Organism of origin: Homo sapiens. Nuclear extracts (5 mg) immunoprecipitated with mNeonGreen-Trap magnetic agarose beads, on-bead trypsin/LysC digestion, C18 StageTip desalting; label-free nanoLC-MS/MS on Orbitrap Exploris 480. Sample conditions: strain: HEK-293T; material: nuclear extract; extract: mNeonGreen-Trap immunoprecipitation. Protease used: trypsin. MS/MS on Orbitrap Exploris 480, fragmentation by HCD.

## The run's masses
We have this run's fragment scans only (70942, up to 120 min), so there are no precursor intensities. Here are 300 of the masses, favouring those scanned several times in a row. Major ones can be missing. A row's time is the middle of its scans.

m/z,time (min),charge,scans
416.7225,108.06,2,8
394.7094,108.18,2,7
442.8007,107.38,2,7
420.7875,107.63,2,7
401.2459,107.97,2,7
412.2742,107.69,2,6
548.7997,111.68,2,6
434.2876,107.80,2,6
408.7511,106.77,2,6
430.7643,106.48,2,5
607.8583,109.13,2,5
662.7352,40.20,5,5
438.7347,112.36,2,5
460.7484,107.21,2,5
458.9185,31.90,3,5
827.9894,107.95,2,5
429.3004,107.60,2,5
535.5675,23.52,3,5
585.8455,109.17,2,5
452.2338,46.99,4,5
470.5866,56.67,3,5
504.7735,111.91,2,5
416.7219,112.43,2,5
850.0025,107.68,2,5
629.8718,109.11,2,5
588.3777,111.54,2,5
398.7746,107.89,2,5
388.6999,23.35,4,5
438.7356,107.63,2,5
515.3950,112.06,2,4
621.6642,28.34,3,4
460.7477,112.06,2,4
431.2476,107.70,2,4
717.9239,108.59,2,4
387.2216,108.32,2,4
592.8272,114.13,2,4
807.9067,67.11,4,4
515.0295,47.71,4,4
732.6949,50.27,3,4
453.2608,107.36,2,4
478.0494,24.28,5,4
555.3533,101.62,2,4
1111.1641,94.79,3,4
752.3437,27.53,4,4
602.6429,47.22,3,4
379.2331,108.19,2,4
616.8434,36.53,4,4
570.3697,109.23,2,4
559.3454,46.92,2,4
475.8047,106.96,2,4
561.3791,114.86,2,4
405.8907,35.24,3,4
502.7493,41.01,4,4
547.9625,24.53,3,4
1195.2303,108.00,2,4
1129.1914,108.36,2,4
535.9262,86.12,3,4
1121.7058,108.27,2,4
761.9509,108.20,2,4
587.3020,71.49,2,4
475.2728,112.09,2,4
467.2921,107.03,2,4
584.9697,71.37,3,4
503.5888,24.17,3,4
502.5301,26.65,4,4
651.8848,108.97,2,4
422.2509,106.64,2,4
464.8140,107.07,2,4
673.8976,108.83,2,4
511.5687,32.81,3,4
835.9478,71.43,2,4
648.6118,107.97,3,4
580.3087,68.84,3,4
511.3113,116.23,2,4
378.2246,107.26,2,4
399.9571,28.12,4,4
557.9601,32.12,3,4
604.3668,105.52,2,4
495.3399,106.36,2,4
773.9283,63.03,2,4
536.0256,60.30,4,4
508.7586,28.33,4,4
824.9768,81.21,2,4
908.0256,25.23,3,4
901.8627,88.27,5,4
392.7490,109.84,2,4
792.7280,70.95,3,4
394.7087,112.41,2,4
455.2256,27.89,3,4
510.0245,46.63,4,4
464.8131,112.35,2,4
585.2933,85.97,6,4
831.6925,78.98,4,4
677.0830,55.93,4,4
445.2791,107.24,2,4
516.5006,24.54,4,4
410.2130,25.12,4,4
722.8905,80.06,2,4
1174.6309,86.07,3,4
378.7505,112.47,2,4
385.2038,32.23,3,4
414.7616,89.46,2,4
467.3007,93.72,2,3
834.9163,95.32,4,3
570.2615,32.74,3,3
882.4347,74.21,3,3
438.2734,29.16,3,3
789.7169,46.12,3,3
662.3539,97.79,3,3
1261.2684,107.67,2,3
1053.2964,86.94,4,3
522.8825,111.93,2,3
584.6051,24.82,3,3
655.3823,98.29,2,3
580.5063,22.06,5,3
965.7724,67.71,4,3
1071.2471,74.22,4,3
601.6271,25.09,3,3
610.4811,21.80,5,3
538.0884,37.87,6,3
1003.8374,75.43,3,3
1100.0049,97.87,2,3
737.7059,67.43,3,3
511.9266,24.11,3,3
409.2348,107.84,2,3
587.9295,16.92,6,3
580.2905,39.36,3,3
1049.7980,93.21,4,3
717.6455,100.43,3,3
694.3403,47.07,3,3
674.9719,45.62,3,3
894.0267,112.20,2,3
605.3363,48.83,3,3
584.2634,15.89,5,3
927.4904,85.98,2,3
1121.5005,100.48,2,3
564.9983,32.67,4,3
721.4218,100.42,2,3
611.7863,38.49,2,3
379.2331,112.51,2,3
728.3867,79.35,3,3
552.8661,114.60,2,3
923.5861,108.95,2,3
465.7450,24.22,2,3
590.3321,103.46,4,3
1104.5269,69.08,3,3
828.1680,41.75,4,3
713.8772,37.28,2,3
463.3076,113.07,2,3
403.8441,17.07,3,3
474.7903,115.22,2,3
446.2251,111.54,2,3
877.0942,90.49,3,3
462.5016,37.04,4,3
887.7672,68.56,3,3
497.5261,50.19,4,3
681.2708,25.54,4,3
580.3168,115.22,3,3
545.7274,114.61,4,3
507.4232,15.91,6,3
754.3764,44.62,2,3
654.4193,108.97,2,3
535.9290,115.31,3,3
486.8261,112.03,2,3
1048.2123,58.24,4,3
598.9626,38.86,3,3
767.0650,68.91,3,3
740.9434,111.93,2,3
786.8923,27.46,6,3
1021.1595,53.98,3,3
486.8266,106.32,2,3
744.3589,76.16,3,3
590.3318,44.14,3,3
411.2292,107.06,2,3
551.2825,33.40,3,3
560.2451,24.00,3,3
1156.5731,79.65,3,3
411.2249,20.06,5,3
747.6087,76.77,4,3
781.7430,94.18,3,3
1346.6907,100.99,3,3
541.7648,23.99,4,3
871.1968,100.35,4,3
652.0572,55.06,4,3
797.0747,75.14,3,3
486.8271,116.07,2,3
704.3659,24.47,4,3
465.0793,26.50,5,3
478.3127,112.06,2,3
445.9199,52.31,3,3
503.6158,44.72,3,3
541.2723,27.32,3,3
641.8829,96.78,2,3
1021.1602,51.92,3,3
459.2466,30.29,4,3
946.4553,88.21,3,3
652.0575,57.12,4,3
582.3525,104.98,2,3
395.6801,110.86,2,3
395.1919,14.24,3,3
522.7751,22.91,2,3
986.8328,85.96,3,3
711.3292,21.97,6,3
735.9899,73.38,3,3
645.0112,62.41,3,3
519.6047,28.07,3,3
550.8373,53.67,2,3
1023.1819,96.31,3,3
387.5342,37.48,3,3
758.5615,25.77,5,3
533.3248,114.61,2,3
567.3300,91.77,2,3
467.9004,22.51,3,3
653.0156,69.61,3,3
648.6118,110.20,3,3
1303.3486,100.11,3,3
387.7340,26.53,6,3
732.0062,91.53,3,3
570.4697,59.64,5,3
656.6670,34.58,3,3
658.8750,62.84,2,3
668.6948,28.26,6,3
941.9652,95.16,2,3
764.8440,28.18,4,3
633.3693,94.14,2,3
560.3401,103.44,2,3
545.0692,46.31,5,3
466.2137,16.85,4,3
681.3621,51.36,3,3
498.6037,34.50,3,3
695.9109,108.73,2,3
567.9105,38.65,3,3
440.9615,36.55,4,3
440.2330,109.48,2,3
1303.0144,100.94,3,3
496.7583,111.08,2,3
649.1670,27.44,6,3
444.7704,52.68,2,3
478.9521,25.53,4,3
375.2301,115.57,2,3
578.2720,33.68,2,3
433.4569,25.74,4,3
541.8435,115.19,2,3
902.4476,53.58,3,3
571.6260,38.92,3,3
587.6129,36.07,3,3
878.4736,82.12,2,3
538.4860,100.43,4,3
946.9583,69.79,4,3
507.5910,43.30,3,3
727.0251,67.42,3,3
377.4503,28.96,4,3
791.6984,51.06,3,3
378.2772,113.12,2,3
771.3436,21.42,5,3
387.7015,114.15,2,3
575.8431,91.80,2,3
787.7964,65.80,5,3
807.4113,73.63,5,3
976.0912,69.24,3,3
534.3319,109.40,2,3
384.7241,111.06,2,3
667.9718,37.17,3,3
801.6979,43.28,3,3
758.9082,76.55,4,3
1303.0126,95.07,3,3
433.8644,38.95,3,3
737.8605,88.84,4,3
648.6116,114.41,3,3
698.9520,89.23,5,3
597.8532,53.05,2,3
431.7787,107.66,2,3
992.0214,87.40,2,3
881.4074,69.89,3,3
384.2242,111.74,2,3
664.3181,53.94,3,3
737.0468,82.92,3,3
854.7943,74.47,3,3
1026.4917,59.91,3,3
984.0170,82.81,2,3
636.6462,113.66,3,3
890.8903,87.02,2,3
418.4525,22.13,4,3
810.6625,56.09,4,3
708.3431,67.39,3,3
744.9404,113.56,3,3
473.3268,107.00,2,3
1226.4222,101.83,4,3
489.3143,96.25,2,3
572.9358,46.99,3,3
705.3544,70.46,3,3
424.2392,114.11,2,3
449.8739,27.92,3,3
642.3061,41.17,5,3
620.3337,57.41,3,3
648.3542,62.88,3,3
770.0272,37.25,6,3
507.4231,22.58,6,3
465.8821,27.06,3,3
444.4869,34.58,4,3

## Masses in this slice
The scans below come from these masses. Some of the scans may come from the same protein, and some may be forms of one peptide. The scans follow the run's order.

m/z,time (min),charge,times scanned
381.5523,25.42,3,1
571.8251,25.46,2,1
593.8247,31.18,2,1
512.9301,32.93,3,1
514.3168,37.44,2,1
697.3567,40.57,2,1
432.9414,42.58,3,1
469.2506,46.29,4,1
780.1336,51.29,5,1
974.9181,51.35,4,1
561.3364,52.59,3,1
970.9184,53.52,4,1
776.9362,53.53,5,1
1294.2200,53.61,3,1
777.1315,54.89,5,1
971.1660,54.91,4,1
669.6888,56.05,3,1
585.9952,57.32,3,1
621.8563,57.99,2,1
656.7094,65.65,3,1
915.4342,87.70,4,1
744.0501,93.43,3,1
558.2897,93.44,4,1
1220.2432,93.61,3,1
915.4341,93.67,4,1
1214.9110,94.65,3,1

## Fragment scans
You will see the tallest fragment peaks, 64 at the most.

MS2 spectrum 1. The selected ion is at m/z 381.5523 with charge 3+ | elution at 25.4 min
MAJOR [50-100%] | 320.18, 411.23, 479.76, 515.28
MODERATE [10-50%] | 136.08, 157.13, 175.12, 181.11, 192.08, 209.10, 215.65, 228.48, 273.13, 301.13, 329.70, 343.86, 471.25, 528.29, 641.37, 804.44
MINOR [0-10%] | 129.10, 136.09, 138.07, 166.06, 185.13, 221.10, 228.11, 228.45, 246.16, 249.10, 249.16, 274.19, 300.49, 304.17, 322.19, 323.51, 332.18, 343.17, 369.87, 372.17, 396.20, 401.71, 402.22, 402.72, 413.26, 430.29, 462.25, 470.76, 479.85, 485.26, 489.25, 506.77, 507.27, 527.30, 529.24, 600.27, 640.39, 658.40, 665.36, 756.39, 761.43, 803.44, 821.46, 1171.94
Proposed sequence: LAHYIDRVR, confident, 99%
Source protein: Lamin-B2 (LMNB2, Q03252)
Matched peaks: {"immonium Y": 136.08, "a2": 157.13, "y1": 175.12, "int. AH-CO": 181.11, "b2": 185.13, "int. AH": 209.10, "y3²⁺": 215.65, "int. HY-CO": 273.13, "y2": 274.19, "int. HY": 301.13, "b3-H2O": 304.17, "y7³⁺": 320.18, "b3": 322.19, "y5²⁺": 329.70, "y8³⁺": 343.86, "int. AHY": 372.17, "y6-NH3²⁺": 402.72, "y6²⁺": 411.23, "y3-NH3": 413.26, "y3": 430.29, "y7-H2O²⁺": 470.76, "y7-NH3²⁺": 471.25, "y7²⁺": 479.76, "y8-NH3²⁺": 506.77, "y8²⁺": 515.28, "y4-H2O": 527.30, "y4-NH3": 528.29, "int. HYID": 529.24, "y5-H2O": 640.39, "y5-NH3": 641.37, "y5": 658.40, "y6-H2O": 803.44, "y6-NH3": 804.44, "y6": 821.46}

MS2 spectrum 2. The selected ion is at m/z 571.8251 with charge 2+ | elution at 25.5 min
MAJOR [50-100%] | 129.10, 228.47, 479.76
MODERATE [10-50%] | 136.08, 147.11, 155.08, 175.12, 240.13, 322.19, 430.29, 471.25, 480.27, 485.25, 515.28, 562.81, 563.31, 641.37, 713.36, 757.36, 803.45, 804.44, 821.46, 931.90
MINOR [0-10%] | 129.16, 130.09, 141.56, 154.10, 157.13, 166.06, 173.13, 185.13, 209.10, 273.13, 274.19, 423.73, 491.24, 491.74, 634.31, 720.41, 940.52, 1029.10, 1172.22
The same neutral mass as scan 1, at another charge and at about the same time. Shared peaks include scan 1's b2, b3, y1, y2, y3, y6, y7²⁺ and y8²⁺.
Proposed sequence: LAHYIDRVR, confident, 99%
Source protein: Lamin-B2 (LMNB2, Q03252)
Matched peaks: {"immonium Y": 136.08, "a2": 157.13, "y1": 175.12, "b2": 185.13, "int. AH": 209.10, "y2": 274.19, "b3": 322.19, "y3": 430.29, "y7-NH3²⁺": 471.25, "y7²⁺": 479.76, "b4": 485.25, "y8²⁺": 515.28, "p-H2O²⁺": 562.81, "p-NH3²⁺": 563.31, "y5-NH3": 641.37, "b6": 713.36, "y6-H2O": 803.45, "y6-NH3": 804.44, "y6": 821.46, "y7-H2O": 940.52}

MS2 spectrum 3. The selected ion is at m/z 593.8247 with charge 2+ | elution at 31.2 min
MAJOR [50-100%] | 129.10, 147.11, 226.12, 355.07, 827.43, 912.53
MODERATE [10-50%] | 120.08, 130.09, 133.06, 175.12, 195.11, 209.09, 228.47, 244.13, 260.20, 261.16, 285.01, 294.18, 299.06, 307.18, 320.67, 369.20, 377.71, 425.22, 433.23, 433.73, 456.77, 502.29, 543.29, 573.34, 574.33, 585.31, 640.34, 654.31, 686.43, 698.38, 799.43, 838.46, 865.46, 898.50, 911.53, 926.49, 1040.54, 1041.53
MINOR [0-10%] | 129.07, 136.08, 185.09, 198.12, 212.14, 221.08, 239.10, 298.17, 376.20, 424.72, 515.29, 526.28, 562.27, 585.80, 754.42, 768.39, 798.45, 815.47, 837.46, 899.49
Proposed sequence: LRAELDEVNK, probable, 90%
Source protein: Lamin-B2 (LMNB2, Q03252)
Matched peaks: {"y1-H2O": 129.10, "y1-NH3": 130.09, "y1": 147.11, "y2-NH3": 244.13, "y2": 261.16, "p-NH3²⁺": 585.31, "b6": 698.38, "a7": 799.43, "b7": 827.43, "a8": 898.50, "b8": 926.49, "b9": 1040.54}
Probably co-isolated: RKEEPPQPQLANGALK/3 at m/z 592.66, with y2 260.20, y5 502.29, b4 543.29, y6 573.34, b5 640.34, b7 865.46, y9 911.53

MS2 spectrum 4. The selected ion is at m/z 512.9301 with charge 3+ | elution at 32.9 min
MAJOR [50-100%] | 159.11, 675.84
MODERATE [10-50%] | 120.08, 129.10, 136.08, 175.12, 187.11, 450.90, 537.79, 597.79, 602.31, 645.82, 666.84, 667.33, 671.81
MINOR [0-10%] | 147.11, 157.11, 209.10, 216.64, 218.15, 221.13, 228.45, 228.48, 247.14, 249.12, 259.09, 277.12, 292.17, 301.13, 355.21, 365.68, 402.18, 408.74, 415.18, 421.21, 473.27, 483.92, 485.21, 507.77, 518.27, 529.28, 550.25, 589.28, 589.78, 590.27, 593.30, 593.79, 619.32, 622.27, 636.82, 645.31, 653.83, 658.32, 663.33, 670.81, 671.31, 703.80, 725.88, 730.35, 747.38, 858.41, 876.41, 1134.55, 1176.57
Proposed sequence: SVFEEEVRETRR, confident, 99%
Source protein: Lamin-B2 (LMNB2, Q03252)
Matched peaks: {"immonium F": 120.08, "y1-H2O": 157.11, "a2": 159.11, "y1": 175.12, "b2": 187.11, "y3²⁺": 216.64, "int. VF": 247.14, "int. FE-CO": 249.12, "int. EE": 259.09, "int. FE": 277.12, "y6²⁺": 408.74, "y10³⁺": 450.90, "y7²⁺": 473.27, "y11³⁺": 483.92, "y8-NH3²⁺": 529.28, "y8²⁺": 537.79, "y9-H2O²⁺": 593.30, "y9-NH3²⁺": 593.79, "y9²⁺": 602.31, "y10-H2O²⁺": 666.84, "y10-NH3²⁺": 667.33, "y10²⁺": 675.84}

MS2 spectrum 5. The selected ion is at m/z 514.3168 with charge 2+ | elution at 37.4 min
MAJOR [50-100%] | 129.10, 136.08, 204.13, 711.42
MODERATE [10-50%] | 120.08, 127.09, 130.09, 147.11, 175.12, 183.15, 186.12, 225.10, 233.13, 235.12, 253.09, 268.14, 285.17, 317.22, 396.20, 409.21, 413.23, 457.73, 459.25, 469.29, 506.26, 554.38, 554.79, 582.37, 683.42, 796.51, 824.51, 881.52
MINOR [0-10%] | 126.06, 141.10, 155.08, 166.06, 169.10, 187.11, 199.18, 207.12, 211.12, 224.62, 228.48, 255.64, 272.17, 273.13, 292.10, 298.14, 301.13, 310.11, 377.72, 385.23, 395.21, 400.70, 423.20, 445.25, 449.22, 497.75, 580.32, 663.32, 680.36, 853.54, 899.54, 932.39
Proposed sequence: ARLQIEIGK, confident, 99%
Source protein: Lamin-B2 (LMNB2, Q03252)
Matched peaks: {"y1-H2O": 129.10, "y1-NH3": 130.09, "y1": 147.11, "y2-H2O": 186.12, "y2-NH3": 187.11, "y2": 204.13, "b2-NH3": 211.12, "y3": 317.22, "b4": 469.29, "a5": 554.38, "b5": 582.37, "a6": 683.42, "b6": 711.42, "a7": 796.51, "b7": 824.51, "b8": 881.52}

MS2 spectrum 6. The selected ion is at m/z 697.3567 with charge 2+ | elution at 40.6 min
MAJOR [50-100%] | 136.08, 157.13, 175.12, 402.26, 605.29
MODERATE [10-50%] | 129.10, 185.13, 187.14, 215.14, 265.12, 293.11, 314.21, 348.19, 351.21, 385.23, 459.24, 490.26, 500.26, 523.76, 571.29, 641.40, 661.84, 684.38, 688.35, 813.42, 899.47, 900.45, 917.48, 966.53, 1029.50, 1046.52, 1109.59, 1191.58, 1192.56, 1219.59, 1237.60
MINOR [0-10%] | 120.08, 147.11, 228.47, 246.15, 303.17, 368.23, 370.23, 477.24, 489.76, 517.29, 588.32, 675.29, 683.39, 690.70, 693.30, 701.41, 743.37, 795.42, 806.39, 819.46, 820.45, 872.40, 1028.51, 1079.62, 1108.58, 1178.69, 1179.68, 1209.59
Proposed sequence: ALYESELADARR, confident, 99%
Source protein: Lamin-B2 (LMNB2, Q03252)
Matched peaks: {"immonium Y": 136.08, "a2": 157.13, "y1": 175.12, "b2": 185.13, "int. YE-CO": 265.12, "int. YE": 293.11, "b3": 348.19, "y6²⁺": 351.21, "y3-NH3": 385.23, "y3": 402.26, "y8²⁺": 459.24, "b4": 477.24, "y4-NH3": 500.26, "y4": 517.29, "y9²⁺": 523.76, "y5-NH3": 571.29, "y5": 588.32, "y10²⁺": 605.29, "y11²⁺": 661.84, "y6-H2O": 683.39, "y6-NH3": 684.38, "p-H2O²⁺": 688.35, "y6": 701.41, "b7": 806.39, "y7-NH3": 813.42, "y8-H2O": 899.47, "y8-NH3": 900.45, "y8": 917.48, "y9-H2O": 1028.51, "y9-NH3": 1029.50, "y9": 1046.52, "y10-H2O": 1191.58, "y10-NH3": 1192.56, "y10": 1209.59, "b11": 1219.59}
Probably co-isolated: TIVITSHPGQIVK/2 at m/z 696.92, with y1 147.11, b2 215.14, b3 314.21, y6 641.40, y9 966.53, y10 1079.62, y11 1178.69

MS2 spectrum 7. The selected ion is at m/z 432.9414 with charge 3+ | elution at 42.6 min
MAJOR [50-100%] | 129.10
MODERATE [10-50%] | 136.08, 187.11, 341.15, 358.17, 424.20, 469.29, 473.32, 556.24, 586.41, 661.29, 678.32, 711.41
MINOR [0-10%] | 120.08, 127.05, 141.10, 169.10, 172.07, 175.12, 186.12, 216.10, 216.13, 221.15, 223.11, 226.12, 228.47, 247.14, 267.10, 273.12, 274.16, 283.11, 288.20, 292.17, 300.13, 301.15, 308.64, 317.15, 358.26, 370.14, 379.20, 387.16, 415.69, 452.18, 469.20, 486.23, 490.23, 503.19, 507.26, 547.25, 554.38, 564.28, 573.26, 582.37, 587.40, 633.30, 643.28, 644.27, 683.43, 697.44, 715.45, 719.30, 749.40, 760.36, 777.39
Relative to scan 5, this peptide measures about 269.18 Da heavier. Shared peaks include scan 5's b4, b5 and b6. Shifted by that mass: scan 5's y2 to 473.32 (y4 here), y3 to 586.41 (y5 here).
Proposed sequence: ARLQIEIGKLR, confident, 99%
Source protein: Lamin-B2 (LMNB2, Q03252)
Matched peaks: {"y1": 175.12, "y2": 288.20, "b4": 469.29, "y4": 473.32, "a5": 554.38, "b5": 582.37, "y5": 586.41, "y6-H2O": 697.44, "b6": 711.41, "y6": 715.45}

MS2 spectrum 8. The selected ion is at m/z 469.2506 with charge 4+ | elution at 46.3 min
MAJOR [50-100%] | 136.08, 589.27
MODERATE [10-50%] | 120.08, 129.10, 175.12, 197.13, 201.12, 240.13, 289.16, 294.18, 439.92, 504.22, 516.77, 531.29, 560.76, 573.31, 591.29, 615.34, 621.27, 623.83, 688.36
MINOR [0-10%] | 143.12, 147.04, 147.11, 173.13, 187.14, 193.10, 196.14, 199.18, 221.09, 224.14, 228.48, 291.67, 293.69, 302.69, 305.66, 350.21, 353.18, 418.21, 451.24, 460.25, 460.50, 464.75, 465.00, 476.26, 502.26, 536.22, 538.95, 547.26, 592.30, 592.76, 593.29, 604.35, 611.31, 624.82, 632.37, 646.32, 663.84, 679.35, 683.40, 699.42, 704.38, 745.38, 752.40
Proposed sequence: QLEKETLMRVDLENR, confident, 99%
Source protein: Lamin-B2 (LMNB2, Q03252)
Matched peaks: {"y1": 175.12, "b2-H2O": 224.14, "y2": 289.16, "b5-H2O²⁺": 305.66, "b3-H2O": 353.18, "y3": 418.21, "y7²⁺": 451.24, "p-H2O⁴⁺": 464.75, "p-NH3⁴⁺": 465.00, "y8²⁺": 516.77, "y4": 531.29, "y9²⁺": 573.31, "b5-NH3": 611.31, "y10²⁺": 623.83, "y5": 646.32, "b11-NH3²⁺": 663.84, "y11-H2O²⁺": 679.35, "y11²⁺": 688.36, "y6": 745.38, "y12²⁺": 752.40}

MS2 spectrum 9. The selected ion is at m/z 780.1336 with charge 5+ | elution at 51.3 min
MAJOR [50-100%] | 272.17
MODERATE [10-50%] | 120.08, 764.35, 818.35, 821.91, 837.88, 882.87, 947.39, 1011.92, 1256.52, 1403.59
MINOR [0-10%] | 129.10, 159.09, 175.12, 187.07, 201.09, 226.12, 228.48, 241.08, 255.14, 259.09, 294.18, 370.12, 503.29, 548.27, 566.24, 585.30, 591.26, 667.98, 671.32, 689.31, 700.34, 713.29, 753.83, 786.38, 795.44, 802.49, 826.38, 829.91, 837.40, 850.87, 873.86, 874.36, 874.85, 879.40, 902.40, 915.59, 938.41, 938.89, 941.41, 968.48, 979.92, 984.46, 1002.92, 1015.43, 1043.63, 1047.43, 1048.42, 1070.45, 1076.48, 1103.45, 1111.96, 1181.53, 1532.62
Proposed sequence: KSSVM(+15.99)RENENGEEEEEEAEFGEEDLFHQQGDPR, probable, 90%
Source protein: Lamin-B2 (LMNB2, Q03252)
Matched peaks: {"immonium F": 120.08, "y1": 175.12, "int. GE": 187.07, "int. EA": 201.09, "int. EE-H2O": 241.08, "y2-NH3": 255.14, "int. EE": 259.09, "y2": 272.17, "y11²⁺": 671.32, "b12²⁺": 689.31, "y6": 700.34, "b13²⁺": 753.83, "y13²⁺": 764.35, "b14²⁺": 818.35, "y7": 837.40, "y14²⁺": 837.88, "b15-H2O²⁺": 873.86, "b15-NH3²⁺": 874.36, "b15²⁺": 882.87, "y15²⁺": 902.40, "b16-NH3²⁺": 938.89, "b16²⁺": 947.39, "y8": 984.46, "b17-H2O²⁺": 1002.92, "b17²⁺": 1011.92, "b18²⁺": 1047.43, "b19-NH3²⁺": 1103.45, "b19²⁺": 1111.96}

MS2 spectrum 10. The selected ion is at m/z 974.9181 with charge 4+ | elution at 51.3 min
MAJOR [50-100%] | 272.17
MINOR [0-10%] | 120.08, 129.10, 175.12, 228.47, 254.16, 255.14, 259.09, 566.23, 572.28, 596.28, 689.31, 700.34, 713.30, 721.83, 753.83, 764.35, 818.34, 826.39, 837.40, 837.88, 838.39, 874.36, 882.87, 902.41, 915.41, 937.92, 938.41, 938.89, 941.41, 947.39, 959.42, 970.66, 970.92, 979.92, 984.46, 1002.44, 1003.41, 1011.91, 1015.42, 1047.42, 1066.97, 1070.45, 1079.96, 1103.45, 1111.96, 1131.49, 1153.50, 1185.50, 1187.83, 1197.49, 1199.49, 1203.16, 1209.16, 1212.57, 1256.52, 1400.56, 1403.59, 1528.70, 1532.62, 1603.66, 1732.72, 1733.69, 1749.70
The same neutral mass as scan 9, at another charge and at about the same time. The peaks in common include scan 9's y1, y2, y6, y7, y8, y13²⁺, y14²⁺ and y15²⁺.
Proposed sequence: KSSVM(+15.99)RENENGEEEEEEAEFGEEDLFHQQGDPR, confident, 99%
Source protein: Lamin-B2 (LMNB2, Q03252)
Matched peaks: {"immonium F": 120.08, "y1": 175.12, "y2-H2O": 254.16, "y2-NH3": 255.14, "int. EE": 259.09, "y2": 272.17, "y5": 572.28, "b10²⁺": 596.28, "b12²⁺": 689.31, "y6": 700.34, "b13²⁺": 753.83, "y13²⁺": 764.35, "b14²⁺": 818.34, "y7": 837.40, "y14²⁺": 837.88, "b15-NH3²⁺": 874.36, "b15²⁺": 882.87, "y15²⁺": 902.41, "y16²⁺": 937.92, "y16²⁺ iso1": 938.41, "b16-NH3²⁺": 938.89, "b16²⁺": 947.39, "p-NH3⁴⁺": 970.66, "p-NH3⁴⁺ iso1": 970.92, "y8": 984.46, "y17²⁺": 1002.44, "b17-NH3²⁺": 1003.41, "b17²⁺": 1011.91, "b18²⁺": 1047.42, "y18²⁺": 1066.97, "b19-NH3²⁺": 1103.45, "b19²⁺": 1111.96, "y19²⁺": 1131.49, "b20²⁺": 1185.50, "b31³⁺": 1209.16, "y10": 1212.57, "b24²⁺": 1400.56}

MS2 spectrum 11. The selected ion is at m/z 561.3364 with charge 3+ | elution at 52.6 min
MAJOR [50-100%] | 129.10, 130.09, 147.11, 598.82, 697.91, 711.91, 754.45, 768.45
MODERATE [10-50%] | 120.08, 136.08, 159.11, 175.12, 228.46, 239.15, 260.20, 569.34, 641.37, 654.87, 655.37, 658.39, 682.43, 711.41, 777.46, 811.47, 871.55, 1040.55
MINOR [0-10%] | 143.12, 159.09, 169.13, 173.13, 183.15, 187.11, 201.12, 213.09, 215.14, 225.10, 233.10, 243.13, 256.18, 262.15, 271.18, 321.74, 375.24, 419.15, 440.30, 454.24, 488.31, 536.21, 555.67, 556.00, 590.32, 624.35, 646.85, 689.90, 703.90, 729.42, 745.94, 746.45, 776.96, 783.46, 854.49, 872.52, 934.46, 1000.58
Proposed sequence: VRALELENDRLLLK, confident, 99%
Source protein: Lamin-B2 (LMNB2, Q03252)
Matched peaks: {"b2-NH3²⁺": 120.08, "y1-H2O": 129.10, "y1-NH3": 130.09, "y1": 147.11, "int. LE-CO": 215.14, "b2-NH3": 239.15, "int. LE": 243.13, "b2": 256.18, "y2": 260.20, "y5²⁺": 321.74, "b4": 440.30, "b5": 569.34, "b10²⁺": 598.82, "b11-NH3²⁺": 646.85, "b11²⁺": 655.37, "b6": 682.43, "b12²⁺": 711.91, "b13²⁺": 768.45, "y13-NH3²⁺": 783.46, "b7": 811.47, "y8": 1000.58, "b9": 1040.55}

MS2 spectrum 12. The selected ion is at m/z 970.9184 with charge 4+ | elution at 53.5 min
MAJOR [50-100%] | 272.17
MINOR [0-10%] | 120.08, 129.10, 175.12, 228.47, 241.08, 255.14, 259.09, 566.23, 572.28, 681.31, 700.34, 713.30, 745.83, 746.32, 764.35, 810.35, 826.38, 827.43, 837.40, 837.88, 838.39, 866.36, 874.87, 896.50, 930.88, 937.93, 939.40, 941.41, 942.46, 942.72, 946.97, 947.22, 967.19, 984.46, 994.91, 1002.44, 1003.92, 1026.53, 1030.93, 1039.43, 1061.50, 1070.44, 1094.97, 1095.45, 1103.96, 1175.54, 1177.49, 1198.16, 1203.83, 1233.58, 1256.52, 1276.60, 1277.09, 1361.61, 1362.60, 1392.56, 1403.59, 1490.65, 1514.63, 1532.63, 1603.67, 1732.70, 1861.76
Against scan 9, the neutral mass is about 15.99 Da lighter. Shared peaks include scan 9's y1, y2, y6, y7, y8, y13²⁺ and y14²⁺. Moved by the same mass, divided by the ion's charge: scan 9's b12²⁺ to 681.31, b13²⁺ to 745.83, b14²⁺ to 810.35, b15²⁺ to 874.87, b16²⁺ to 939.40.
Proposed sequence: KSSVMRENENGEEEEEEAEFGEEDLFHQQGDPR, confident, 99%
Source protein: Lamin-B2 (LMNB2, Q03252)
Matched peaks: {"immonium F": 120.08, "y1": 175.12, "int. EE-H2O": 241.08, "y2-NH3": 255.14, "int. EE": 259.09, "y2": 272.17, "y5": 572.28, "b12²⁺": 681.31, "y6": 700.34, "b13²⁺": 745.83, "y13²⁺": 764.35, "b14²⁺": 810.35, "y7": 837.40, "y14²⁺": 837.88, "b15-NH3²⁺": 866.36, "b15²⁺": 874.87, "b16-NH3²⁺": 930.88, "y16²⁺": 937.93, "b16²⁺": 939.40, "y8": 984.46, "b17-H2O²⁺": 994.91, "y17²⁺": 1002.44, "b17²⁺": 1003.92, "b18-NH3²⁺": 1030.93, "b18²⁺": 1039.43, "b9": 1061.50, "b19-NH3²⁺": 1095.45, "b19²⁺": 1103.96, "b10": 1175.54, "b20²⁺": 1177.49, "b31³⁺": 1203.83, "b12": 1361.61, "b24²⁺": 1392.56, "b13": 1490.65}

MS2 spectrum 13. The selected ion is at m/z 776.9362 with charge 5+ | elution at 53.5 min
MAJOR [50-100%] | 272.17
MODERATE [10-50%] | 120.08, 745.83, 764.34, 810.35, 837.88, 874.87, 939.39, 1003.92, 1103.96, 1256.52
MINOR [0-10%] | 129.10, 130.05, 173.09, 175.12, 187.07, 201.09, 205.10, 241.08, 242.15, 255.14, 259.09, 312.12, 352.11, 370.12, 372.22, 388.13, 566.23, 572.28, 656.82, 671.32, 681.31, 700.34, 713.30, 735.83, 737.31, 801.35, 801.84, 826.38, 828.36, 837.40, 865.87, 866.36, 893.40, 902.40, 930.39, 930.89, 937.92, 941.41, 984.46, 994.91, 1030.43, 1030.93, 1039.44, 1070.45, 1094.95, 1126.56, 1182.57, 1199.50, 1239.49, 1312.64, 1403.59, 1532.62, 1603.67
Same neutral mass as scan 12, in a different charge state and at about the same time. The peaks in common include scan 12's y2, y5, y6, y7, y8, y13²⁺, y14²⁺ and y16²⁺.
Proposed sequence: KSSVMRENENGEEEEEEAEFGEEDLFHQQGDPR, confident, 99%
Source protein: Lamin-B2 (LMNB2, Q03252)
Matched peaks: {"immonium F": 120.08, "int. EA-CO": 173.09, "y1": 175.12, "int. GE": 187.07, "int. EA": 201.09, "int. FG": 205.10, "int. EE-H2O": 241.08, "y2-NH3": 255.14, "int. EE": 259.09, "y2": 272.17, "int. EEE-H2O": 370.12, "int. EEE": 388.13, "y5": 572.28, "y11²⁺": 671.32, "b12²⁺": 681.31, "y6": 700.34, "y12²⁺": 735.83, "b13-NH3²⁺": 737.31, "b13²⁺": 745.83, "y13²⁺": 764.34, "b14-H2O²⁺": 801.35, "b14-NH3²⁺": 801.84, "b14²⁺": 810.35, "y7": 837.40, "y14²⁺": 837.88, "b15-H2O²⁺": 865.87, "b15-NH3²⁺": 866.36, "b15²⁺": 874.87, "y15-H2O²⁺": 893.40, "y15²⁺": 902.40, "b16-H2O²⁺": 930.39, "b16-NH3²⁺": 930.89, "y16²⁺": 937.92, "b16²⁺": 939.39, "y8": 984.46, "b17-H2O²⁺": 994.91, "b17²⁺": 1003.92, "b18-H2O²⁺": 1030.43, "b18-NH3²⁺": 1030.93, "b18²⁺": 1039.44, "b19-H2O²⁺": 1094.95, "b19²⁺": 1103.96}
Probably co-isolated: LQWFQNHLDPQK/2 at m/z 777.40, with b2 242.15, y3 372.22, y9 1126.56, b9 1182.57, y10 1312.64

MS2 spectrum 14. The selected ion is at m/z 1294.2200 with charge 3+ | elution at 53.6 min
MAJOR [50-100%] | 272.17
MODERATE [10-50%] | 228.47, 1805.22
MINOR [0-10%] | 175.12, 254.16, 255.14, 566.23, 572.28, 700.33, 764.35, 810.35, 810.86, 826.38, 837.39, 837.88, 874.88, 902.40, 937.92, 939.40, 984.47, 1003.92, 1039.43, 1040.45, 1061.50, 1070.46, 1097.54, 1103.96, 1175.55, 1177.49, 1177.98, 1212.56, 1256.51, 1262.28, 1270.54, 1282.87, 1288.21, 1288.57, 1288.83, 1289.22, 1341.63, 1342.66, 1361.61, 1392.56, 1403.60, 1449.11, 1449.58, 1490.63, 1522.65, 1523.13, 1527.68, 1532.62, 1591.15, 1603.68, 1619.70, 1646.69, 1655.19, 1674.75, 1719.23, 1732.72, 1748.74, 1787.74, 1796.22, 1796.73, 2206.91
Same neutral mass as scan 12, in a different charge state and at about the same time. Recurring here: scan 12's y2, y5, y6, y7, y8, y13²⁺, y14²⁺ and y16²⁺.
Proposed sequence: KSSVMRENENGEEEEEEAEFGEEDLFHQQGDPR, confident, 99%
Source protein: Lamin-B2 (LMNB2, Q03252)
Matched peaks: {"y1": 175.12, "y2-H2O": 254.16, "y2-NH3": 255.14, "y2": 272.17, "y5": 572.28, "y6": 700.33, "y13²⁺": 764.35, "b14²⁺": 810.35, "y7": 837.39, "y14²⁺": 837.88, "b15²⁺": 874.88, "y15²⁺": 902.40, "y16²⁺": 937.92, "b16²⁺": 939.40, "y8": 984.47, "b17²⁺": 1003.92, "b18²⁺": 1039.43, "b9": 1061.50, "y9": 1097.54, "b19²⁺": 1103.96, "b10": 1175.55, "b20²⁺": 1177.49, "y10": 1212.56, "b22²⁺": 1270.54, "p-H2O³⁺": 1288.21, "p-NH3³⁺": 1288.57, "y11": 1341.63, "b12": 1361.61, "b24²⁺": 1392.56, "b25²⁺": 1449.11, "b13": 1490.63, "b26²⁺": 1522.65, "y26-H2O²⁺": 1523.13, "y13": 1527.68, "b27²⁺": 1591.15, "b14": 1619.70, "b28-NH3²⁺": 1646.69, "b28²⁺": 1655.19, "y14": 1674.75, "b29²⁺": 1719.23, "b15": 1748.74, "b31-H2O²⁺": 1796.22, "b31-NH3²⁺": 1796.73, "b31²⁺": 1805.22, "b19": 2206.91}

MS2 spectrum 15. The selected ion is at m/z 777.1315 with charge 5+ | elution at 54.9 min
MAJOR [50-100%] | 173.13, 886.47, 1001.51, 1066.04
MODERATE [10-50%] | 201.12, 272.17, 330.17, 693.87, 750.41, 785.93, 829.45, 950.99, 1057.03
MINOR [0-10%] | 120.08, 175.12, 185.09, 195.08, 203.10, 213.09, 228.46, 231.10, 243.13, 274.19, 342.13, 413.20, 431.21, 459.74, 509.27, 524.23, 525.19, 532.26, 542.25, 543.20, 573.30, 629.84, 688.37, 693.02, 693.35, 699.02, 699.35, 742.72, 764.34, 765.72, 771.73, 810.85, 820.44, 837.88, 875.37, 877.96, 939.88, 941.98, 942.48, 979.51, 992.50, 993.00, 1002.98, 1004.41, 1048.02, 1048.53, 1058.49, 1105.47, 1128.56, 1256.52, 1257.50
Against scan 13, this peptide measures about 0.98 Da heavier. Shared peaks include that scan's y1, y2, y13²⁺ and y14²⁺. Moved by the same mass, divided by the ion's charge: that scan's b14²⁺ to 810.85, b15²⁺ to 875.37, b16²⁺ to 939.88, b17²⁺ to 1004.41.
Proposed sequence: KSSVMRENEN(+0.98)GEEEEEEAEFGEEDLFHQQGDPR, likely, 70%; KSSVMREN(+0.98)ENGEEEEEEAEFGEEDLFHQQGDPR, unlikely, 15%
Positional isomers that this scan does not fully resolve.
Source protein: Lamin-B2 (LMNB2, Q03252)
Matched peaks for the leading candidate: {"immonium F": 120.08, "y1": 175.12, "y2": 272.17, "y13²⁺": 764.34, "b14²⁺": 810.85, "y14²⁺": 837.88, "b15²⁺": 875.37, "b16²⁺": 939.88, "b17²⁺": 1004.41}

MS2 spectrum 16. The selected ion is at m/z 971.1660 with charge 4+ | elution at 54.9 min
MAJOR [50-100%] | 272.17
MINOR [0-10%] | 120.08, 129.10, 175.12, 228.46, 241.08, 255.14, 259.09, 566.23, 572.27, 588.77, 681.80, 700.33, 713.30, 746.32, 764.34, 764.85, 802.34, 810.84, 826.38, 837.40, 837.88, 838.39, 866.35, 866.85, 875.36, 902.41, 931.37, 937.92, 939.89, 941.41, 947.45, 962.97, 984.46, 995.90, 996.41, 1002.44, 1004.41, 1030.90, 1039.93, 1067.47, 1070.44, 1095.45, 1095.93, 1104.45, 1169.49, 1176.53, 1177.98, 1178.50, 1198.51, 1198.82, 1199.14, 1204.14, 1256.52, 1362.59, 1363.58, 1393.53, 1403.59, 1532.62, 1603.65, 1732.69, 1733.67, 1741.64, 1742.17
Relative to scan 13, this peptide measures about 0.99 Da heavier. Shared peaks include scan 13's y5, y6, y7, y8, y13²⁺, y14²⁺, y15²⁺ and y16²⁺. Moved by the same mass, divided by the ion's charge: that scan's b12²⁺ to 681.80, b13²⁺ to 746.32, b14²⁺ to 810.84, b15²⁺ to 875.36, b16²⁺ to 939.89.
Proposed sequence: KSSVMRENEN(+0.98)GEEEEEEAEFGEEDLFHQQGDPR, probable, 85%; KSSVMREN(+0.98)ENGEEEEEEAEFGEEDLFHQQGDPR, unlikely, 10%
Positional isomers that this scan does not fully resolve.
Source protein: Lamin-B2 (LMNB2, Q03252)
Matched peaks for the leading candidate: {"immonium F": 120.08, "y1": 175.12, "int. EE-H2O": 241.08, "y2-NH3": 255.14, "int. EE": 259.09, "y2": 272.17, "y5": 572.27, "b10²⁺": 588.77, "b12²⁺": 681.80, "y6": 700.33, "b13²⁺": 746.32, "y13²⁺": 764.34, "b14-NH3²⁺": 802.34, "b14²⁺": 810.84, "y7": 837.40, "y14²⁺": 837.88, "y14²⁺ iso1": 838.39, "b15-H2O²⁺": 866.35, "b15-NH3²⁺": 866.85, "b15²⁺": 875.36, "y15²⁺": 902.41, "b16-NH3²⁺": 931.37, "y16²⁺": 937.92, "b16²⁺": 939.89, "y8": 984.46, "b17-NH3²⁺": 995.90, "y17²⁺": 1002.44, "b17²⁺": 1004.41, "b18-H2O²⁺": 1030.90, "b18²⁺": 1039.93, "b19-H2O²⁺": 1095.45, "b19-NH3²⁺": 1095.93, "b19²⁺": 1104.45, "b20-NH3²⁺": 1169.49, "b10": 1176.53, "b20²⁺": 1177.98, "b31³⁺": 1204.14, "b12": 1362.59, "y26²⁺": 1532.62, "b14-NH3": 1603.65, "b15-NH3": 1732.69}

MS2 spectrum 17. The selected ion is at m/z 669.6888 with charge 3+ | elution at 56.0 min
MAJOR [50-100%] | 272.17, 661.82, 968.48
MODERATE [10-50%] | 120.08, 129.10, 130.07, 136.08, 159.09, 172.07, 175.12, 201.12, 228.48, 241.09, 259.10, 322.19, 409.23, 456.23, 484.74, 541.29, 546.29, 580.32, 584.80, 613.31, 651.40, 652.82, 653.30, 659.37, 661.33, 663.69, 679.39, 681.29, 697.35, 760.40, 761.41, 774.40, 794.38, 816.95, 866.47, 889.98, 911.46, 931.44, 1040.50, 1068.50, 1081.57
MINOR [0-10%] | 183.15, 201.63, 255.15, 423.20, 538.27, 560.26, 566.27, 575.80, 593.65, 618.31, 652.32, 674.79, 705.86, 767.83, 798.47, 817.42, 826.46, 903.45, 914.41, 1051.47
Proposed sequence: EVSGIKALYESELADARR, probable, 90%
Source protein: Lamin-B2 (LMNB2, Q03252)
Matched peaks: {"immonium Y": 136.08, "y1": 175.12, "a2": 201.12, "y3²⁺": 201.63, "y16³⁺": 593.65, "p-H2O³⁺": 663.69, "y12²⁺": 697.35, "y13²⁺": 761.41, "b8": 798.47, "y16²⁺": 889.98}

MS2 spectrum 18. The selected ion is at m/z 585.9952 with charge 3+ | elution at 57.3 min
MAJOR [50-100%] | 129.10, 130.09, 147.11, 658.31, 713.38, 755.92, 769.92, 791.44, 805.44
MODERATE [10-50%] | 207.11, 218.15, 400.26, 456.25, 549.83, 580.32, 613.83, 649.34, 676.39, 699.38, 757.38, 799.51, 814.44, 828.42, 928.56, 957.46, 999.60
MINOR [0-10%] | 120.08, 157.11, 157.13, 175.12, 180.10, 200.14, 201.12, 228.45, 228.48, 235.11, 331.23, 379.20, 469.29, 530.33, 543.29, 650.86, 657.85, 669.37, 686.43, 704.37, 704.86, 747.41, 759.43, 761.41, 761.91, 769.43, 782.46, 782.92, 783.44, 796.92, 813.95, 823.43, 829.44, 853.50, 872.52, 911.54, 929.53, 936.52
Proposed sequence: RGLESDVAELRAQLAK, confident, 99%
Source protein: Lamin-B2 (LMNB2, Q03252)
Matched peaks: {"y1-H2O": 129.10, "y1-NH3": 130.09, "y1": 147.11, "y2-H2O": 200.14, "y2-NH3": 201.12, "y2": 218.15, "y3": 331.23, "b7²⁺": 379.20, "y7²⁺": 400.26, "b4": 456.25, "int. LRAQ": 469.29, "y5": 530.33, "b5": 543.29, "y10²⁺": 549.83, "p-NH3³⁺": 580.32, "b11²⁺": 613.83, "b12²⁺": 649.34, "y12²⁺": 650.86, "b6": 658.31, "y6": 686.43, "b13-H2O²⁺": 704.37, "b13-NH3²⁺": 704.86, "b13²⁺": 713.38, "b7": 757.38, "b14²⁺": 769.92, "y15-H2O²⁺": 791.44, "b15-NH3²⁺": 796.92, "y7": 799.51, "b15²⁺": 805.44, "b8": 828.42, "y8-NH3": 911.54, "y8": 928.56, "b9": 957.46, "y9": 999.60}

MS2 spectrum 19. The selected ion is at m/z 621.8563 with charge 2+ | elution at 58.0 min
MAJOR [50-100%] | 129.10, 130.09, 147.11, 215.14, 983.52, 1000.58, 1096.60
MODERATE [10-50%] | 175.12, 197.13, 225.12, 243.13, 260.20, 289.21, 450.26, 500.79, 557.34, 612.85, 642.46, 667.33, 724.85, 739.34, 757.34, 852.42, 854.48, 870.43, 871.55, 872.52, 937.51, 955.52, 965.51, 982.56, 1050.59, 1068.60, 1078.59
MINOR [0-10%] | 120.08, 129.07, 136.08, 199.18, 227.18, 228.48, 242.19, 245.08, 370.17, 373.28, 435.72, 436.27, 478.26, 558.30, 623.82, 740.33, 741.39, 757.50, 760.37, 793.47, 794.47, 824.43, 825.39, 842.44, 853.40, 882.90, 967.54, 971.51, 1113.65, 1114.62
Compared with scan 11, this peptide measures about 439.29 Da lighter. Recurring here: scan 11's y1, y2 and y8. Shifted by that mass, divided by the ion's charge: scan 11's b6 to 243.13 (b2 here), b11²⁺ to 435.72 (b7²⁺ here).
Proposed sequence: ELENDRLLLK, confident, 99%
Source protein: Lamin-B2 (LMNB2, Q03252)
Matched peaks: {"y1-H2O": 129.10, "y1-NH3": 130.09, "y1": 147.11, "int. LL-CO": 199.18, "a2": 215.14, "b2-H2O": 225.12, "int. LL": 227.18, "y2-H2O": 242.19, "b2": 243.13, "y2": 260.20, "b6-H2O²⁺": 370.17, "y3": 373.28, "b7²⁺": 435.72, "y7²⁺": 436.27, "y8²⁺": 500.79, "y9²⁺": 557.34, "p-H2O²⁺": 612.85, "y5": 642.46, "b6-H2O": 739.34, "b6-NH3": 740.33, "b6": 757.34, "y6": 757.50, "a7": 842.44, "b7-H2O": 852.42, "b7-NH3": 853.40, "b7": 870.43, "y7": 871.55, "a8": 955.52, "b8-H2O": 965.51, "y8-H2O": 982.56, "b8": 983.52, "y8": 1000.58, "a9": 1068.60, "b9-H2O": 1078.59, "b9": 1096.60, "y9": 1113.65}

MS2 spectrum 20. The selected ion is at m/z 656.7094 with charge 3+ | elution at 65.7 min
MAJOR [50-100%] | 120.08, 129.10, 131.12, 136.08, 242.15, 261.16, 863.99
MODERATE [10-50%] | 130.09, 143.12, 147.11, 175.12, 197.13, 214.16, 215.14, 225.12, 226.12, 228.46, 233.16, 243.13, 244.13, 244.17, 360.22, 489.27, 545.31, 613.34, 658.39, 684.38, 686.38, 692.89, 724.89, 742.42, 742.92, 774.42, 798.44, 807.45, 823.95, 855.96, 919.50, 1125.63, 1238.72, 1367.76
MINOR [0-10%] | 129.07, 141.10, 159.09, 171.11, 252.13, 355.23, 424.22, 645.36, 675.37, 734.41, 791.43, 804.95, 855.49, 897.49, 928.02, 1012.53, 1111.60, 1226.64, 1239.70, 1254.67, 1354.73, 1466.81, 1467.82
Proposed sequence: LQIEIGKLRAELDEVNK, confident, 99%
Source protein: Lamin-B2 (LMNB2, Q03252)
Matched peaks: {"y1-H2O": 129.10, "y1-NH3": 130.09, "y1": 147.11, "a2": 214.16, "b2-NH3": 225.12, "b2": 242.15, "y2-NH3": 244.13, "y2": 261.16, "b3": 355.23, "y3": 360.22, "y4": 489.27, "y12²⁺": 686.38, "y13-NH3²⁺": 734.41, "y13²⁺": 742.92, "y14-H2O²⁺": 798.44, "b14²⁺": 804.95, "y14²⁺": 807.45, "y15²⁺": 863.99, "y16-NH3²⁺": 919.50, "y16²⁺": 928.02, "y12-NH3": 1354.73, "y13-NH3": 1467.82}

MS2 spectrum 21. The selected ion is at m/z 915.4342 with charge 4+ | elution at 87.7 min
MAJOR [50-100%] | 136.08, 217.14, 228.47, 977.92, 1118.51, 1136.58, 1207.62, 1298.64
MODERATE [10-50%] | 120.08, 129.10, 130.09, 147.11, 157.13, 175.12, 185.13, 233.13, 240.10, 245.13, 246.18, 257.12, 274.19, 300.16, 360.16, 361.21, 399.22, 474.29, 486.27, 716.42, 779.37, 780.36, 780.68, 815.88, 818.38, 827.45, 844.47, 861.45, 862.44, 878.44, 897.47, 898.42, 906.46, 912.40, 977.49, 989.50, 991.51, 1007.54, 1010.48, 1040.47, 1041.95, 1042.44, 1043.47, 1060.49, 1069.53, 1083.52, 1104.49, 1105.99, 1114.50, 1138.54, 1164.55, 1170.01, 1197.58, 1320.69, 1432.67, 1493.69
Proposed sequence: MLDAKEQEM(+15.99)TEMRDVMQQQLAEYQELLDVK, possible, 60%; MLDAKEQEMTEM(+15.99)RDVMQQQLAEYQELLDVK, possible, 40%
Positional isomers that this scan does not fully resolve.
Source protein: Lamin-B2 (LMNB2, Q03252)
Matched peaks for the leading candidate: {"y1-H2O": 129.10, "y1-NH3": 130.09, "immonium Y": 136.08, "y1": 147.11, "int. LA-CO": 157.13, "int. LA": 185.13, "a2": 217.14, "b2": 245.13, "y2": 246.18, "int. QQ": 257.12, "int. LDA": 300.16, "b3": 360.16, "y3": 361.21, "y4": 474.29, "y6": 716.42, "y7-NH3": 827.45, "y7": 844.47, "b15²⁺": 912.40, "b16²⁺": 977.92, "y8": 1007.54, "b17²⁺": 1041.95, "b18²⁺": 1105.99, "y9": 1136.58, "b19²⁺": 1170.01, "y10": 1207.62, "y11": 1320.69}

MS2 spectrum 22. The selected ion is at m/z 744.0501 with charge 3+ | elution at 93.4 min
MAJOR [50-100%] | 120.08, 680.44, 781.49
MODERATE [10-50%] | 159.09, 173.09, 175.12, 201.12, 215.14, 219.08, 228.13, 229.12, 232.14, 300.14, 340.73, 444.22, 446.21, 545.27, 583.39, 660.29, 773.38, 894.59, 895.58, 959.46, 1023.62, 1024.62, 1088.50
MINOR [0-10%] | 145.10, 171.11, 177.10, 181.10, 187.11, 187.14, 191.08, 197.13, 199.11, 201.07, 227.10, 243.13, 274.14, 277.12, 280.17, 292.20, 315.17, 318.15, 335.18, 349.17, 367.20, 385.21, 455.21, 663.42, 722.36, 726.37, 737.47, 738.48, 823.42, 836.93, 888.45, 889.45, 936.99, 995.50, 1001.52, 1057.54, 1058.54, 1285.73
Proposed sequence: DLESLFHRSEVELAAALSDK, possible, 60%
Source protein: Lamin-B2 (LMNB2, Q03252), if the peptide is right
Matched peaks: {"immonium F": 120.08, "a2": 201.12, "b2": 229.12, "y3": 349.17, "y15²⁺": 836.93, "y17²⁺": 936.99, "y18²⁺": 1001.52}
Probably co-isolated: MSVQPTVSLGGFEITPPVVLR/3 at m/z 743.08, with y1 175.12, b2 219.08, b3 318.15, b4 446.21, y5 583.39, y6 680.44, y7 781.49, y9 1023.62, b11 1057.54

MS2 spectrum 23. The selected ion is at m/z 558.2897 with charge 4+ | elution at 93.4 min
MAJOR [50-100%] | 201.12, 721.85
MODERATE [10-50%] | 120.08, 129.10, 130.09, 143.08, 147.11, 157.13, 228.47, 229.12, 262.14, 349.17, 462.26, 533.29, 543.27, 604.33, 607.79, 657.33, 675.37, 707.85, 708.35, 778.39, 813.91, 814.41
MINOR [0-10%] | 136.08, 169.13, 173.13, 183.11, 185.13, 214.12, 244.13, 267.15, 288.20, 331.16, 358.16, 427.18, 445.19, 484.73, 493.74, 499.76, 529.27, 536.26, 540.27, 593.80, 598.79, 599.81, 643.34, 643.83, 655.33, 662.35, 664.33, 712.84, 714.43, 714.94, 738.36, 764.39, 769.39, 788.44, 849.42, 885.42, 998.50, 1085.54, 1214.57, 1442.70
Proposed sequence: DLESLFHRSEVELAAALSDK, confident, 99%
Source protein: Lamin-B2 (LMNB2, Q03252)
Matched peaks: {"immonium F": 120.08, "y1-H2O": 129.10, "y1-NH3": 130.09, "int. AA": 143.08, "y1": 147.11, "int. LA-CO": 157.13, "int. LA": 185.13, "a2": 201.12, "int. AAA": 214.12, "b2": 229.12, "y2-H2O": 244.13, "y2": 262.14, "y5²⁺": 267.15, "y3-H2O": 331.16, "y3": 349.17, "b3": 358.16, "b4-H2O": 427.18, "b4": 445.19, "y4": 462.26, "b8²⁺": 499.76, "y5": 533.29, "b5-H2O": 540.27, "b9²⁺": 543.27, "b10-H2O²⁺": 598.79, "y6": 604.33, "b10²⁺": 607.79, "b11²⁺": 657.33, "y7": 675.37, "b12-H2O²⁺": 712.84, "b12²⁺": 721.85, "b13-H2O²⁺": 769.39, "b13²⁺": 778.39, "y8": 788.44, "b14²⁺": 813.91, "b14²⁺ iso1": 814.41, "b15²⁺": 849.42, "b8": 998.50, "b9": 1085.54, "b10": 1214.57, "b12": 1442.70}

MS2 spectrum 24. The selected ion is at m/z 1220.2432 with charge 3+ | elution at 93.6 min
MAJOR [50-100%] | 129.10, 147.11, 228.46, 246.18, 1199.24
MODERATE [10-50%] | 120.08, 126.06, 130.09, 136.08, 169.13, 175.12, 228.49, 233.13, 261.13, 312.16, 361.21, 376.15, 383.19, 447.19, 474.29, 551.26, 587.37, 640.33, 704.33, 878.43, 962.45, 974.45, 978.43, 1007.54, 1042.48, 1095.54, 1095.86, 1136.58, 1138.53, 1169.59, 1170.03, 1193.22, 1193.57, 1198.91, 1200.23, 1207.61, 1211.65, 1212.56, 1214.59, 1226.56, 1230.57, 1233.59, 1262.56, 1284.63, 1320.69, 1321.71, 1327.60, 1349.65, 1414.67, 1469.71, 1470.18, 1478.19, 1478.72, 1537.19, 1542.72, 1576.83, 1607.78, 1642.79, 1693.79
Proposed sequence: M(+15.99)LDAKEQEMTEMRDVMQQQLAEYQELLDVK, confident, 99%
Source protein: Lamin-B2 (LMNB2, Q03252)
Matched peaks: {"y1-H2O": 129.10, "y1-NH3": 130.09, "immonium Y": 136.08, "y1": 147.11, "a2": 233.13, "y2": 246.18, "b2": 261.13, "b3-CH4SO": 312.16, "y3": 361.21, "b3": 376.15, "b4-CH4SO": 383.19, "b4": 447.19, "y4": 474.29, "y5": 587.37, "b6-CH4SO": 640.33, "b6": 704.33, "y8": 1007.54, "y9": 1136.58, "b19²⁺": 1170.03, "p-CH4SO³⁺": 1198.91, "p-CH4SO³⁺ iso1": 1199.24, "y10": 1207.61, "b20²⁺": 1226.56, "y20²⁺": 1233.59, "y11": 1320.69, "y22²⁺": 1349.65, "y24²⁺": 1478.19, "y25²⁺": 1542.72, "y13": 1576.83}

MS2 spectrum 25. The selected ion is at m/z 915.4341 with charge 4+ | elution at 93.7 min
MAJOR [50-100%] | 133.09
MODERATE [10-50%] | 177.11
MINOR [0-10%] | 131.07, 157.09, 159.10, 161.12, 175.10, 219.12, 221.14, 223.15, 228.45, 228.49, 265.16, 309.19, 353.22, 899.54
Proposed sequence: MLDAKEQEMTEMRDVM(+15.99)QQQLAEYQELLDVK, unlikely, 15%; MLDAKEQEM(+15.99)TEMRDVMQQQLAEYQELLDVK, unlikely, 15%; M(+15.99)LDAKEQEMTEMRDVMQQQLAEYQELLDVK, unlikely, 15%; MLDAKEQEMTEM(+15.99)RDVMQQQLAEYQELLDVK, unlikely, 15%
Positional isomers that this scan does not fully resolve.
Source protein: Lamin-B2 (LMNB2, Q03252), if the peptide is right
Matched peaks for the leading candidate: no assignments

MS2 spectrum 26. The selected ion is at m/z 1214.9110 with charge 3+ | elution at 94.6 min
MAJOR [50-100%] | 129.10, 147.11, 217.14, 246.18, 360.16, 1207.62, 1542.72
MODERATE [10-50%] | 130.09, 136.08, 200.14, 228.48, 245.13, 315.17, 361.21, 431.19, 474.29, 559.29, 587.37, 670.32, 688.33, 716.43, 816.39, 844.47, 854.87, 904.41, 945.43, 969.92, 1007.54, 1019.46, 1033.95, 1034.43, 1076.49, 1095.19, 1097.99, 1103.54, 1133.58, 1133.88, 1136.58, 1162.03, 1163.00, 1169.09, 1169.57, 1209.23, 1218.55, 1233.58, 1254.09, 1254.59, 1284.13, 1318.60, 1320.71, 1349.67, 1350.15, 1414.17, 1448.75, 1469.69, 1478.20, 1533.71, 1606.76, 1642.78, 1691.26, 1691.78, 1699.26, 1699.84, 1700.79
Compared with scan 24, the neutral mass is about 16.00 Da lighter. The peaks in common include scan 24's y8, y9, y10, y11, y20²⁺, y22²⁺, y24²⁺ and y25²⁺. Moved by the same mass, divided by the ion's charge: that scan's b2 to 245.13, b3 to 360.16, b4 to 431.19, b6 to 688.33, b19²⁺ to 1162.03.
Proposed sequence: MLDAKEQEMTEMRDVMQQQLAEYQELLDVK, confident, 99%
Source protein: Lamin-B2 (LMNB2, Q03252)
Matched peaks: {"y1-H2O": 129.10, "y1-NH3": 130.09, "immonium Y": 136.08, "y1": 147.11, "int. AK": 200.14, "a2": 217.14, "b2": 245.13, "y2": 246.18, "int. DAK": 315.17, "b3": 360.16, "y3": 361.21, "b4": 431.19, "y4": 474.29, "b5": 559.29, "y5": 587.37, "b6-H2O": 670.32, "b6": 688.33, "y6": 716.43, "b7": 816.39, "y7": 844.47, "b14²⁺": 854.87, "b15²⁺": 904.41, "b8": 945.43, "b16²⁺": 969.92, "y8": 1007.54, "b17²⁺": 1033.95, "b9": 1076.49, "y27³⁺": 1095.19, "b18²⁺": 1097.99, "y18²⁺": 1103.54, "y9": 1136.58, "b19²⁺": 1162.03, "y19²⁺": 1169.09, "y10": 1207.62, "p-NH3³⁺": 1209.23, "b20²⁺": 1218.55, "y20²⁺": 1233.58, "b21²⁺": 1254.09, "b21²⁺ iso1": 1254.59, "y21²⁺": 1284.13, "b22²⁺": 1318.60, "y11": 1320.71, "y22²⁺": 1349.67, "y23²⁺": 1414.17, "y12": 1448.75, "y24-NH3²⁺": 1469.69, "y24²⁺": 1478.20, "y25-H2O²⁺": 1533.71, "y25²⁺": 1542.72, "y26²⁺": 1606.76, "y28-NH3²⁺": 1691.26, "b28²⁺": 1699.26}

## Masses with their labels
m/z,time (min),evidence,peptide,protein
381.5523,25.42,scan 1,LAHYIDRVR,LMNB2
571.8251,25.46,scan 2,LAHYIDRVR,LMNB2
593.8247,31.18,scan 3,LRAELDEVNK,LMNB2
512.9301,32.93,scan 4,SVFEEEVRETRR,LMNB2
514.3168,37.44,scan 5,ARLQIEIGK,LMNB2
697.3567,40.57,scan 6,ALYESELADARR,LMNB2
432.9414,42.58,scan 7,ARLQIEIGKLR,LMNB2
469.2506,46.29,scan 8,QLEKETLMRVDLENR,LMNB2
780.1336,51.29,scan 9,KSSVM(+15.99)RENENGEEEEEEAEFGEEDLFHQQGDPR,LMNB2
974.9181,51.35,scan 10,KSSVM(+15.99)RENENGEEEEEEAEFGEEDLFHQQGDPR,LMNB2
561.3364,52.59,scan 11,VRALELENDRLLLK,LMNB2
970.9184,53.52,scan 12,KSSVMRENENGEEEEEEAEFGEEDLFHQQGDPR,LMNB2
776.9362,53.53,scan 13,KSSVMRENENGEEEEEEAEFGEEDLFHQQGDPR,LMNB2
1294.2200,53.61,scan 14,KSSVMRENENGEEEEEEAEFGEEDLFHQQGDPR,LMNB2
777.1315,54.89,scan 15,KSSVMRENEN(+0.98)GEEEEEEAEFGEEDLFHQQGDPR (site uncertain),LMNB2
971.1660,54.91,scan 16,KSSVMRENEN(+0.98)GEEEEEEAEFGEEDLFHQQGDPR (site uncertain),LMNB2
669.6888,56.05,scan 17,EVSGIKALYESELADARR,LMNB2
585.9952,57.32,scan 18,RGLESDVAELRAQLAK,LMNB2
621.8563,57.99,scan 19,ELENDRLLLK,LMNB2
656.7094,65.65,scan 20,LQIEIGKLRAELDEVNK,LMNB2
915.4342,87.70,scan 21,MLDAKEQEM(+15.99)TEMRDVMQQQLAEYQELLDVK (site uncertain),LMNB2
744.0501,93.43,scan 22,DLESLFHRSEVELAAALSDK (uncertain),"LMNB2, if the peptide is right"
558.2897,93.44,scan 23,DLESLFHRSEVELAAALSDK,LMNB2
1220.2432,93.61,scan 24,M(+15.99)LDAKEQEMTEMRDVMQQQLAEYQELLDVK,LMNB2
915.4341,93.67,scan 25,MLDAKEQEMTEMRDVM(+15.99)QQQLAEYQELLDVK (only a guess),"LMNB2, if the peptide is right"
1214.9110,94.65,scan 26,MLDAKEQEMTEMRDVMQQQLAEYQELLDVK,LMNB2

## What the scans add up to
- Scans 1, 2, 3, 4, 5, 6, 7, 8, 9, 10, 11, 12, 13, 14, 15, 16, 17, 18, 19, 20, 21, 23, 24 and 26: 15 peptides of Lamin-B2 (LMNB2, Q03252). These scans cover residues 57-77, 88-105, 115-133, 151-186, 197-211, 224-235, 352-381 and 579-611 of its 620 residues. Scans 22 and 25 may belong here too.